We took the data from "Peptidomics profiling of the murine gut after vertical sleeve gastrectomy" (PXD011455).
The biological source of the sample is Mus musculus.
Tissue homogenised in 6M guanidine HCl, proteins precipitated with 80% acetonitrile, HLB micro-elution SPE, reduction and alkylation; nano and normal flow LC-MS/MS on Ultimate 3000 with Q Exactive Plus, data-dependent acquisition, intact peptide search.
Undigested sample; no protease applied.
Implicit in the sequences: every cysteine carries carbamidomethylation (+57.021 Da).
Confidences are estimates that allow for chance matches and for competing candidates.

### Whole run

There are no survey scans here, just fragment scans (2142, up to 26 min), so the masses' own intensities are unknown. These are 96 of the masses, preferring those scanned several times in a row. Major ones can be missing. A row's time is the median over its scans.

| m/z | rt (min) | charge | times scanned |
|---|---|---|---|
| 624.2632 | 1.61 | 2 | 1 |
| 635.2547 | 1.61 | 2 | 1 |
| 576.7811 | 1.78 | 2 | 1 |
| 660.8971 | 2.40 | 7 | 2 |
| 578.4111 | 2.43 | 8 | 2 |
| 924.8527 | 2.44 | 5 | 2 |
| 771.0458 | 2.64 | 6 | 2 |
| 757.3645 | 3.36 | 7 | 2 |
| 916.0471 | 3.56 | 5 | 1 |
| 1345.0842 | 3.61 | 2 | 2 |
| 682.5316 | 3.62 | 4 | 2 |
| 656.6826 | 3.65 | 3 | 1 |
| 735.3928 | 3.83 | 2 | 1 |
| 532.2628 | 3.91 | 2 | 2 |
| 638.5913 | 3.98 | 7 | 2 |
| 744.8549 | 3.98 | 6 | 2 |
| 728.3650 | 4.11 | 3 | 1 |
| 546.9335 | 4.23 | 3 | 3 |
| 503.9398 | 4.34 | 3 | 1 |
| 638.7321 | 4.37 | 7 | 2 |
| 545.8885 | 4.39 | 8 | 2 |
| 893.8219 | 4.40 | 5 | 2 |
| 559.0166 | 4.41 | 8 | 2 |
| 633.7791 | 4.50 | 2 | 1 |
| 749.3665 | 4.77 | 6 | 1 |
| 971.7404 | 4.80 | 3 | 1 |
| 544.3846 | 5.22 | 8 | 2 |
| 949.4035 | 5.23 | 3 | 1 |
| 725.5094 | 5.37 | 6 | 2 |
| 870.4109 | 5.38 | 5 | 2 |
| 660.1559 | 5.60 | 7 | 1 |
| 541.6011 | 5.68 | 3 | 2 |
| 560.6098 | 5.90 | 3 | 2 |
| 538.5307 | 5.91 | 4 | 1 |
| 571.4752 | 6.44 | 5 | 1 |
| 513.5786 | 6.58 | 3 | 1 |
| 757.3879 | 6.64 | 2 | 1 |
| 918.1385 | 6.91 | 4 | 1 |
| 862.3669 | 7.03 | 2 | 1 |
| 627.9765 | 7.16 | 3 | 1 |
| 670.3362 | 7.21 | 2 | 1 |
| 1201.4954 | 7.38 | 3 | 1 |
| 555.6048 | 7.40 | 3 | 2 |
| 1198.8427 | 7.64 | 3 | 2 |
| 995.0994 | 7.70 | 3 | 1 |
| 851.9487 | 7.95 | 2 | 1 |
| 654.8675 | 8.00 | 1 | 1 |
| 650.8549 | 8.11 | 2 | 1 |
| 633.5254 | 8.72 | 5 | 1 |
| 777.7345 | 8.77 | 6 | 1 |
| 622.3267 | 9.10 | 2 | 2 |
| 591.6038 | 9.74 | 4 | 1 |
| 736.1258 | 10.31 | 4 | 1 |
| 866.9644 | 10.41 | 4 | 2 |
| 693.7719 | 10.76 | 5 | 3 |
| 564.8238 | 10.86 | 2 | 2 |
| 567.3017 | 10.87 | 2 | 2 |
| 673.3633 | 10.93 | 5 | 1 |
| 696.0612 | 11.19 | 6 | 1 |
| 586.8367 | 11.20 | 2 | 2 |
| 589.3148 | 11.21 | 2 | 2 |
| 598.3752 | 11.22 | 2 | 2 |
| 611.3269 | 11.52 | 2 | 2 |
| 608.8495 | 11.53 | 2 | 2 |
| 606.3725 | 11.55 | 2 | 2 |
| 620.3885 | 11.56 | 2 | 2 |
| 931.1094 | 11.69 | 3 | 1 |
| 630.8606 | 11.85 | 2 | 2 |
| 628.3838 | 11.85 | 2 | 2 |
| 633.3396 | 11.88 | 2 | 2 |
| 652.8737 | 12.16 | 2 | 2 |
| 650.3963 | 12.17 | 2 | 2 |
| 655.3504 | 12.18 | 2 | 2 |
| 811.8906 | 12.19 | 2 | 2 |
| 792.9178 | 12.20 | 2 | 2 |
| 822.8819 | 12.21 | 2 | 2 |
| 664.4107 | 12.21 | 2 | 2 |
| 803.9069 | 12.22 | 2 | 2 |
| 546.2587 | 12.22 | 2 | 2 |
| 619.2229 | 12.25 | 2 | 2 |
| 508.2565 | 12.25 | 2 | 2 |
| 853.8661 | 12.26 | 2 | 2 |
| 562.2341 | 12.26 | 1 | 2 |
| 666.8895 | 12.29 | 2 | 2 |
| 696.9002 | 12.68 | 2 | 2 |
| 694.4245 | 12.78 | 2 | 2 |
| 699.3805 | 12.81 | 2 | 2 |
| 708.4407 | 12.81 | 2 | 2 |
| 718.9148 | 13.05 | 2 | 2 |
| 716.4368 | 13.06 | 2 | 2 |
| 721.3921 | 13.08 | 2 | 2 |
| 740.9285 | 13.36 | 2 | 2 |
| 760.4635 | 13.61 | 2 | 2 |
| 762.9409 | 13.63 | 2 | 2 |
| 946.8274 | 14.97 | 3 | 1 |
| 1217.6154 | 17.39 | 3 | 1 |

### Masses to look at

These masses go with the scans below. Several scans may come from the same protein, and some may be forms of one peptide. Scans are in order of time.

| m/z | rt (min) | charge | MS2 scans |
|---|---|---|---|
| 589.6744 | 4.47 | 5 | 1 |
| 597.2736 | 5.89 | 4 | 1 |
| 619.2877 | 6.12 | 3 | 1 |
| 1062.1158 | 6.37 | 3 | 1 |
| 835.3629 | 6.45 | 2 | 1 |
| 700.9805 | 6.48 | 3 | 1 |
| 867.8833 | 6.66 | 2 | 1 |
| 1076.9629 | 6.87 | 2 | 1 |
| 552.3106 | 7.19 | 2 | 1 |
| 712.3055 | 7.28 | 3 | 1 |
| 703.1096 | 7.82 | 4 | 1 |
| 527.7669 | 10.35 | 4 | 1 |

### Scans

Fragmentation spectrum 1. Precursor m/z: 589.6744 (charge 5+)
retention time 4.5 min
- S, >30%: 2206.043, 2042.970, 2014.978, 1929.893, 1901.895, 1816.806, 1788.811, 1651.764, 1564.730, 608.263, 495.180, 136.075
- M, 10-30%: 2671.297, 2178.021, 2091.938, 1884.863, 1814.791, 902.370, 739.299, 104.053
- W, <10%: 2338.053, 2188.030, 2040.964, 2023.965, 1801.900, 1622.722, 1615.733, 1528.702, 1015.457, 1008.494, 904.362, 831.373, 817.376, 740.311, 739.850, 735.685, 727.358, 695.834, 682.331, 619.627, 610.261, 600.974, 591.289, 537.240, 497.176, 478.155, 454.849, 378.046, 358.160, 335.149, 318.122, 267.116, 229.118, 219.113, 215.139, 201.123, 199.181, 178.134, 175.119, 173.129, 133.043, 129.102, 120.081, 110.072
Peak assignments:
175.119,y1+ +R
335.149,y2+ +C
495.180,y3+ +C
608.263,y4+ +L
739.299,y5+ +M
902.370,y6+ +Y
1015.457,y7+ +L
1622.722,b14+
1816.806,b16+ +GH
1929.893,b17+ +L
2042.970,b18+ +L
2206.043,b19+ +Y
318.122,y2-NH3+
478.155,y3-NH3+
831.373,b15-H2O++
2188.030,b19-H2O+
1788.811,a16+
1901.895,a17+
2014.978,a18+
104.053,imm(M)
110.072,imm(H)
133.043,imm(C(cam))
136.075,imm(Y)
Top candidate: GCKGRERMNGTCSKGHLLYMLCCR
Match probability: 0.90
Other contenders: -
Source protein: Alpha-defensin 24 (Defa24, Q5G865)

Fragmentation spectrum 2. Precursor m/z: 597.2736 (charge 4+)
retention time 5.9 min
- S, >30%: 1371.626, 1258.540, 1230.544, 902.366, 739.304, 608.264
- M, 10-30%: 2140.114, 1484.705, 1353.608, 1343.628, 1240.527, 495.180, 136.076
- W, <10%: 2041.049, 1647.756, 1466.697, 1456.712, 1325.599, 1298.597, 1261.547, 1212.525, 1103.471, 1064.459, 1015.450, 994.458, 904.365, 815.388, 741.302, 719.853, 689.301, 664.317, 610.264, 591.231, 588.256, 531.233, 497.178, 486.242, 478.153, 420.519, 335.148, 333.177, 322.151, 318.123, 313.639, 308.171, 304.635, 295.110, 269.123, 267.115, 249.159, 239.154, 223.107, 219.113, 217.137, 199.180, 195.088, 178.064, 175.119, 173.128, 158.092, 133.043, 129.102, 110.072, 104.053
Relative to scan 1, the neutral mass is about 558.27 Da lighter. Shared peaks include that scan's y1+, y2+, y3+, y4+, y5+, y6+ and y7+. Moved by the same mass: scan 1's b14+ to 1064.459 (b9+ here), b16+ to 1258.540 (b11+ here), b17+ to 1371.626 (b12+ here), b18+ to 1484.705 (b13+ here), b19+ to 1647.756 (b14+ here).
Peak assignments:
175.119,y1+ +R
335.148,y2+ +C
495.180,y3+ +C
608.264,y4+ +L
304.635,y4++
739.304,y5+ +M
902.366,y6+ +Y
1015.450,y7+ +L
531.233,b4+
588.256,b5+ +G
689.301,b6+ +T
1064.459,b9+ +CSK
1258.540,b11+ +GH
1371.626,b12+ +L
1484.705,b13+ +L
1647.756,b14+ +Y
158.092,y1-NH3+
318.123,y2-NH3+
478.153,y3-NH3+
591.231,y4-NH3+
269.123,b2-NH3+
1103.471,b10-H2O+
1240.527,b11-H2O+
1353.608,b12-H2O+
1466.697,b13-H2O+
815.388,b14-H2O++
1230.544,a11+
1343.628,a12+
1456.712,a13+
195.088,int(GH)
267.115,int(YM-CO)
295.110,int(YM)
308.171,int(GHL)
104.053,imm(M)
110.072,imm(H)
133.043,imm(C(cam))
136.076,imm(Y)
Top candidate: ERMNGTCSKGHLLYMLCCR
Match probability: 0.99
Other contenders: -
Source protein: Alpha-defensin 24 (Defa24, Q5G865)

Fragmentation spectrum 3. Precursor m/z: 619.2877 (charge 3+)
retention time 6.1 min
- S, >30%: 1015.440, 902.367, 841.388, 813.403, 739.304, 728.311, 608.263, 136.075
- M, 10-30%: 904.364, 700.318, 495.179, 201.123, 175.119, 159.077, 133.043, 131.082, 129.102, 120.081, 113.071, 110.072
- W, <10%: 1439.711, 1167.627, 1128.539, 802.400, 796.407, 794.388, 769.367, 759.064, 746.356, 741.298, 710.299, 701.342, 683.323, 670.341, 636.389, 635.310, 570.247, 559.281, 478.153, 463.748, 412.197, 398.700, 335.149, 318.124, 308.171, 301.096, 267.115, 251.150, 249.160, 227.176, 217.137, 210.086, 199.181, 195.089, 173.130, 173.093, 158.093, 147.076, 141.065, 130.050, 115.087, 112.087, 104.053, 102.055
Compared with scan 2, this peptide measures about 530.22 Da lighter. Recurring here: that scan's y1+, y2+, y3+, y4+, y5+, y6+ and y7+. Moved by the same mass: that scan's b6+ to 159.077 (b2+ here), b11+ to 728.311 (b7+ here), b12+ to 841.388 (b8+ here).
Peak assignments:
175.119,y1+ +R
335.149,y2+ +C
495.179,y3+ +C
608.263,y4+ +L
739.304,y5+ +M
902.367,y6+ +Y
1015.440,y7+ +L
1128.539,y8+ +L
769.367,y12++
159.077,b2+ +GT
728.311,b7+
841.388,b8+ +L
559.281,b10++ +LY
158.093,y1-NH3+
318.124,y2-NH3+
478.153,y3-NH3+
141.065,b2-H2O+
301.096,b3-H2O+
710.299,b7-H2O+
412.197,b8-H2O++
131.082,a2+
700.318,a7+
813.403,a8+
195.089,int(GH)
199.181,int(LL-CO)
227.176,int(LL)
251.150,int(HL)
308.171,int(GHL)
104.053,imm(M)
110.072,imm(H)
112.087,imm(R-NH3)
133.043,imm(C(cam))
136.075,imm(Y)
Top candidate: GTCSKGHLLYMLCCR
Match probability: 0.99
Other contenders: -
Source protein: Alpha-defensin 24 (Defa24, Q5G865)

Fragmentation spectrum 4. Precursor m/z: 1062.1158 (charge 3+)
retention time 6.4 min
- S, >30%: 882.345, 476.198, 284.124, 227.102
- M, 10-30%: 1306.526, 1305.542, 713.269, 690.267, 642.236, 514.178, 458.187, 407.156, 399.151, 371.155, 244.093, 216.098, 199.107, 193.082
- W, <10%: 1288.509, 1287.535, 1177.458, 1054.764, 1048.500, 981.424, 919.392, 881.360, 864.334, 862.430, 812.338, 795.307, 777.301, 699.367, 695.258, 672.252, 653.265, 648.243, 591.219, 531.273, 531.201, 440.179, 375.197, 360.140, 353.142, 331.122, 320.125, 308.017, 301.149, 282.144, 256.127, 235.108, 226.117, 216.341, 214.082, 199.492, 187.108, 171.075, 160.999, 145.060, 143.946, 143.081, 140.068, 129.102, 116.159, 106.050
Peak assignments: none
Top candidate: unassigned

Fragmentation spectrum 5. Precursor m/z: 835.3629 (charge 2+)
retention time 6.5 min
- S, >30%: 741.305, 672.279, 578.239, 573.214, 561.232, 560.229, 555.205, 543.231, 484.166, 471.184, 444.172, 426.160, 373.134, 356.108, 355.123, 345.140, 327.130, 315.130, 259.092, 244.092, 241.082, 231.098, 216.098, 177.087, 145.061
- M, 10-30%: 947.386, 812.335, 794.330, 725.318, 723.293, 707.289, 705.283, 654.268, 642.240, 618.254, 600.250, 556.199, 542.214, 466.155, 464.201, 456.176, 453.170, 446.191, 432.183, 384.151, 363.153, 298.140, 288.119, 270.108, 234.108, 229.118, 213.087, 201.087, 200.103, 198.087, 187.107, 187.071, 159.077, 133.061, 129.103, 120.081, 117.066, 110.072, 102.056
Peak assignments:
177.087,y2+ +SA
234.108,y3+ +G
363.153,y4+ +E
464.201,y5+ +T
578.239,y7+ +GG
725.318,y8+ +F
812.335,y9+ +S
259.092,b2+ +EE
573.214,b5+ +DQA
672.279,b6+ +V
159.077,y2-H2O+
216.098,y3-H2O+
345.140,y4-H2O+
446.191,y5-H2O+
560.229,y7-H2O+
707.289,y8-H2O+
794.330,y9-H2O+
241.082,b2-H2O+
356.108,b3-H2O+
484.166,b4-H2O+
555.205,b5-H2O+
556.199,b5-NH3+
654.268,b6-H2O+
741.305,b7-H2O+
102.056,a1+
231.098,a2+
117.066,int(GS-CO)
145.061,int(GS)
187.071,int(EG)
187.107,int(VS)
200.103,int(QA)
244.092,int(DQ)
270.108,int(GTE-H2O)
288.119,int(GTE)
315.130,int(DQA)
355.123,int(EDQ-H2O)
373.134,int(EDQ)
444.172,int(EDQA)
120.081,imm(F)
Top candidate: EEDQAVSVSFGGTEGSA
Match probability: 0.99
Other contenders: -
Source protein: Alpha-defensin 29 (Defa29, P17533)

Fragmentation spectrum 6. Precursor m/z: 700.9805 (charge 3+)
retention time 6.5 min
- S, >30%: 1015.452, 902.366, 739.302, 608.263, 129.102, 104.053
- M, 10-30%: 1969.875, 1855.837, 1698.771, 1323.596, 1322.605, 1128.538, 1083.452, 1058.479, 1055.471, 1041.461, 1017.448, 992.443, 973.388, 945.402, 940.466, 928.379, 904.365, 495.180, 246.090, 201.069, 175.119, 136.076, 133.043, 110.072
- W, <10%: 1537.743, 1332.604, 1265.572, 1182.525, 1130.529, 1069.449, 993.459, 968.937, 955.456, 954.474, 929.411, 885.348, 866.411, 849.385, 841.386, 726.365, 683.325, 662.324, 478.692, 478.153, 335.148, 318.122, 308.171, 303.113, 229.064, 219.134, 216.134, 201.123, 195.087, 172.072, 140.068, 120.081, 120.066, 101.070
Against scan 3, this peptide measures about 245.08 Da heavier. Recurring here: scan 3's y1+, y2+, y3+, y4+, y5+, y6+, y7+ and y8+. Shifted by that mass: scan 3's b7+ to 973.388 (b9+ here).
Peak assignments:
175.119,y1+ +R
335.148,y2+ +C
495.180,y3+ +C
608.263,y4+ +L
739.302,y5+ +M
902.366,y6+ +Y
1015.452,y7+ +L
1128.538,y8+ +L
1322.605,y10+ +GH
1537.743,y12+ +SK
849.385,y13++ +C
1855.837,y15+ +GT
1969.875,y16+ +N
246.090,b2+ +MN
303.113,b3+ +G
973.388,b9+
318.122,y2-NH3+
478.153,y3-NH3+
885.348,y6-NH3+
229.064,b2-NH3+
478.692,b9-NH3++
1069.449,b10-NH3+
1182.525,b11-NH3+
945.402,a9+
172.072,int(NG)
195.087,int(GH)
216.134,int(SK)
308.171,int(GHL)
104.053,imm(M)
110.072,imm(H)
133.043,imm(C(cam))
136.076,imm(Y)
Top candidate: MNGTCSKGHLLYMLCCR
Match probability: 0.99
Other contenders: -
Source protein: Alpha-defensin 24 (Defa24, Q5G865)

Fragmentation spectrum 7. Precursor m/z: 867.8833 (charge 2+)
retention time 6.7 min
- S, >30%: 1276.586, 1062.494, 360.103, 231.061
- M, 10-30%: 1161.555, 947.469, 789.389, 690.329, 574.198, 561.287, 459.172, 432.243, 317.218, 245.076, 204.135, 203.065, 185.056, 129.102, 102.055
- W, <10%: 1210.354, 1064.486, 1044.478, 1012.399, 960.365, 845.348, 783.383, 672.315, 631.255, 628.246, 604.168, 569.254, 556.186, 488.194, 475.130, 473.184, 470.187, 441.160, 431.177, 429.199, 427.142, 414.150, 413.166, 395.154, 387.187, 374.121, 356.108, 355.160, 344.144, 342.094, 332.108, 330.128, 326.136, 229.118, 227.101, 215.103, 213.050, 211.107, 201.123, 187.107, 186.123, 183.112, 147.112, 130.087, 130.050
Peak assignments:
147.112,y1+ +K
204.135,y2+ +G
317.218,y3+ +L
432.243,y4+ +D
561.287,y5+ +E
690.329,y6+ +E
947.469,y9+ +GTV
1062.494,y10+ +D
1161.555,y11+ +V
1276.586,y12+ +D
231.061,b2+ +DD
360.103,b3+ +E
459.172,b4+ +V
574.198,b5+ +D
129.102,y1-H2O+
130.087,y1-NH3+
186.123,y2-H2O+
187.107,y2-NH3+
672.315,y6-H2O+
1044.478,y10-H2O+
213.050,b2-H2O+
342.094,b3-H2O+
441.160,b4-H2O+
556.186,b5-H2O+
203.065,a2+
332.108,a3+
431.177,a4+
183.112,int(TV-H2O)
201.123,int(TV)
211.107,int(EV-H2O)
215.103,int(VD)
229.118,int(EV)
245.076,int(DE)
326.136,int(DEV-H2O)
330.128,int(DVD)
344.144,int(DEV)
356.108,int(EED-H2O)
374.121,int(EED)
387.187,int(GTVE)
429.199,int(VDVD)
473.184,int(VEED)
102.055,imm(E)
Top candidate: DDEVDVDGTVEEDLGK
Match probability: 0.99
Other contenders: -
Source protein: Endoplasmin (Hsp90b1, P08113)

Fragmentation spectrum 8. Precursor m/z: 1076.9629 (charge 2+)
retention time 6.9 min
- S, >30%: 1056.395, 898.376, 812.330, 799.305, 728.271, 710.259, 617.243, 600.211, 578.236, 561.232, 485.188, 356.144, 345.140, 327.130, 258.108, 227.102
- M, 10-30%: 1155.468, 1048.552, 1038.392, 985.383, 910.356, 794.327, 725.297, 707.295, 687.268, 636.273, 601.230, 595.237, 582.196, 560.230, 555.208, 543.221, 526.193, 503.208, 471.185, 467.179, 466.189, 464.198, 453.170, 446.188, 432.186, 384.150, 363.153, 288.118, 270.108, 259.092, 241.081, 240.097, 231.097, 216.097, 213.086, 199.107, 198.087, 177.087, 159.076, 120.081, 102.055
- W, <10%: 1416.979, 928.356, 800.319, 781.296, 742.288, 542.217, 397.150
Compared with scan 5, this peptide measures about 483.20 Da heavier. The peaks in common include scan 5's y2+, y4+, y5+, y7+ and y9+. Shifted by that mass: that scan's b2+ to 742.288 (b6+ here), b5+ to 1056.395 (b9+ here), b6+ to 1155.468 (b10+ here).
Peak assignments:
177.087,y2+ +SA
363.153,y4+ +EG
464.198,y5+ +T
578.236,y7+ +GG
725.297,y8+ +F
812.330,y9+ +S
258.108,b2+ +EQ
742.288,b6+
985.383,b8+ +DQ
1056.395,b9+ +A
1155.468,b10+ +V
159.076,y2-H2O+
216.097,y3-H2O+
345.140,y4-H2O+
446.188,y5-H2O+
503.208,y6-H2O+
560.230,y7-H2O+
707.295,y8-H2O+
794.327,y9-H2O+
240.097,b2-H2O+
241.081,b2-NH3+
466.189,b4-H2O+
467.179,b4-NH3+
595.237,b5-H2O+
1038.392,b9-H2O+
102.055,a1+
270.108,int(GTE-H2O)
288.118,int(GTE)
356.144,int(PEE)
485.188,int(PEEE)
600.211,int(PEEED)
728.271,int(PEEEDQ)
120.081,imm(F)
Top candidate: EQPEEEDQAVSVSFGGTEGSA
Match probability: 0.99
Other contenders: -
Source protein: Alpha-defensin 29 (Defa29, P17533)

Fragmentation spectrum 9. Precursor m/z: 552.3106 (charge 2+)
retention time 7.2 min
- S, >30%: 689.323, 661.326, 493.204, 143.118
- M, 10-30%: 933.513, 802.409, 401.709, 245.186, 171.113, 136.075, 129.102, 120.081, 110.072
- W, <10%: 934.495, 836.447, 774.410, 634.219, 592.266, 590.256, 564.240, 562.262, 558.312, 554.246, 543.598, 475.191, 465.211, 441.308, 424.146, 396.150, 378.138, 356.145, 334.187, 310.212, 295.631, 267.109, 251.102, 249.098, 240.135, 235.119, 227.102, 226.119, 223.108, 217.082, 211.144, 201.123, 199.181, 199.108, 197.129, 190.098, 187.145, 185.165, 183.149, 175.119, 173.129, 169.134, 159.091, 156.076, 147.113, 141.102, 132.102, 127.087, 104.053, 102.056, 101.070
Peak assignments: none
Top candidate: unidentified

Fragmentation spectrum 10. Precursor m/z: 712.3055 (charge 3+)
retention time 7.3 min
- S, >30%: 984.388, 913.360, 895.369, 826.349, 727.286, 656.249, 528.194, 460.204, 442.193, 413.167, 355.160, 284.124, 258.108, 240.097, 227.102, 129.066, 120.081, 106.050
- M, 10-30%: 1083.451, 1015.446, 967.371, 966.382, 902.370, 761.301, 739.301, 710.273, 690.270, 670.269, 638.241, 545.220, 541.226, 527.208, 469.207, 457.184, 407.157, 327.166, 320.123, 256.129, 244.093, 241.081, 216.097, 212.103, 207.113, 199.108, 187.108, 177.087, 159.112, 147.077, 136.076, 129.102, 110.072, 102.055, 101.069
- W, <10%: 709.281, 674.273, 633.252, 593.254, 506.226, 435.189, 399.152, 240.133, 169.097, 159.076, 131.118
Peak assignments:
106.050,y1+ +S
177.087,y2+ +A
460.204,y5+ +PEG
258.108,b2+ +EQ
355.160,b3+ +P
541.226,b5+ +GE
670.269,b6+ +E
913.360,b8+ +DQ
984.388,b9+ +A
1083.451,b10+ +V
159.076,y2-H2O+
216.097,y3-H2O+
442.193,y5-H2O+
761.301,y8-H2O+
240.097,b2-H2O+
241.081,b2-NH3+
966.382,b9-H2O+
967.371,b9-NH3+
102.055,a1+
327.166,a3+
284.124,int(PGE)
320.123,int(FGD)
399.152,int(GDPE)
407.157,int(SFGD)
413.167,int(PGEE)
528.194,int(PGEED)
656.249,int(PGEEDQ)
120.081,imm(F)
Top candidate: EQPGEEDQAVSVSFGDPEGAS
Match probability: 0.95
Other contenders: -
Source protein: Alpha-defensin 24 (Defa24, Q5G865)

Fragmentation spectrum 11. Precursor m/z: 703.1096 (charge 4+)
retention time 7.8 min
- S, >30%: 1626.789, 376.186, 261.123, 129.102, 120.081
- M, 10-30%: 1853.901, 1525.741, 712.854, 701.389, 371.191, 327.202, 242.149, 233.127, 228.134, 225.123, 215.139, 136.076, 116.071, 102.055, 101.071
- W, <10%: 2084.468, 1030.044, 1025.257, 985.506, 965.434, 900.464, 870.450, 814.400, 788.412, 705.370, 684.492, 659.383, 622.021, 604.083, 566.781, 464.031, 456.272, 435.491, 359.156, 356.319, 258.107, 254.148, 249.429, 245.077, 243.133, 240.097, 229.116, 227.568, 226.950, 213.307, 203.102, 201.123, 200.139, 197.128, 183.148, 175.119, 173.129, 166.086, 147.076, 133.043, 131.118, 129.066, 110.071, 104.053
Peak assignments:
175.119,y1+ +R
659.383,y5+
788.412,y6+ +E
712.854,y11++
1525.741,y12+ +T
1626.789,y13+ +T
870.450,y14++ +I
242.149,b2+ +IQ
371.191,b3+ +E
225.123,b2-NH3+
359.156,int(TEQ)
101.071,imm(Q)
102.055,imm(E)
136.076,imm(Y)
Top candidate: IQEITEQLDITTSEYEKEKLNER
Match probability: 0.90
Other contenders: -
Source protein: 60 kDa heat shock protein, mitochondrial (Hspd1, P63038)

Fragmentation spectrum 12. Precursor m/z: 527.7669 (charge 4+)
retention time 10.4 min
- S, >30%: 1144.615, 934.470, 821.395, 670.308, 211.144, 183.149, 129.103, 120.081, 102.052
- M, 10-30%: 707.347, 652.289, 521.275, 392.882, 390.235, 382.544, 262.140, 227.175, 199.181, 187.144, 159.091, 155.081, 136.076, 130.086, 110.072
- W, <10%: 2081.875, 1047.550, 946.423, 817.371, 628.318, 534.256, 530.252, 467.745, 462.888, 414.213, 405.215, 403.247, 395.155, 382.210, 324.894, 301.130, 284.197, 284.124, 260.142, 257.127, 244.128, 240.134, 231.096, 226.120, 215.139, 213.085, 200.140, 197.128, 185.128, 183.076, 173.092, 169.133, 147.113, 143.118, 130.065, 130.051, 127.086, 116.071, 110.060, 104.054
Peak assignments:
147.113,y1+ +K
262.140,y2+ +D
390.235,y3+ +K
521.275,y4+ +M
707.347,y5+ +W
821.395,y6+ +N
934.470,y7+ +L
467.745,y7++
1047.550,y8+ +L
1144.615,y9+ +P
382.210,y9+++
129.103,y1-H2O+
130.086,y1-NH3+
244.128,y2-H2O+
628.318,y10-H2O++
183.076,b2-H2O+
284.124,b3-H2O+
670.308,b6-H2O+
817.371,b7-H2O+
946.423,b8-H2O+
173.092,a2+
183.149,int(PL-CO)
199.181,int(LL-CO)
211.144,int(PL)
213.085,int(TE-H2O)
227.175,int(LL)
231.096,int(TE)
260.142,int(MK)
301.130,int(NW)
405.215,int(KEF)
414.213,int(LNW)
534.256,int(EKEF)
104.054,imm(M)
120.081,imm(F)
159.091,imm(W)
Top candidate: EATEKEFEPLLNWMKDK
Match probability: 0.99
Other contenders: -
Source protein: Endoplasmin (Hsp90b1, P08113)

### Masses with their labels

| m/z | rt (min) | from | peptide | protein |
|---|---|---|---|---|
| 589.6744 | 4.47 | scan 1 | GCKGRERMNGTCSKGHLLYMLCCR | Defa24 |
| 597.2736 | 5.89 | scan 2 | ERMNGTCSKGHLLYMLCCR | Defa24 |
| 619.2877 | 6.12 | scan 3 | GTCSKGHLLYMLCCR | Defa24 |
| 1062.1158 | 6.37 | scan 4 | unassigned | - |
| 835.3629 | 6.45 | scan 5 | EEDQAVSVSFGGTEGSA | Defa29 |
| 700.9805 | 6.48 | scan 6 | MNGTCSKGHLLYMLCCR | Defa24 |
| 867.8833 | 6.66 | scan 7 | DDEVDVDGTVEEDLGK | Hsp90b1 |
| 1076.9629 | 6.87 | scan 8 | EQPEEEDQAVSVSFGGTEGSA | Defa29 |
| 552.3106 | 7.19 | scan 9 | unassigned | - |
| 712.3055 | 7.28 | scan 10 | EQPGEEDQAVSVSFGDPEGAS | Defa24 |
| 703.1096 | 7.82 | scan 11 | IQEITEQLDITTSEYEKEKLNER | Hspd1 |
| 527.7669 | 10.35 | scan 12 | EATEKEFEPLLNWMKDK | Hsp90b1 |

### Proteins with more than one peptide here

- Scans 1, 2, 3, 6 and 10: 5 peptides of Alpha-defensin 24 (Defa24, Q5G865). These scans cover residues 33-53 and 70-93 of its 93 residues.
- Scans 5 and 8: 2 peptides of Alpha-defensin 29 (Defa29, P17533). These scans cover residues 33-53 of its 116 residues.
- Scans 7 and 12: 2 peptides of Endoplasmin (Hsp90b1, P08113). These scans cover residues 22-37 and 609-625 of its 802 residues.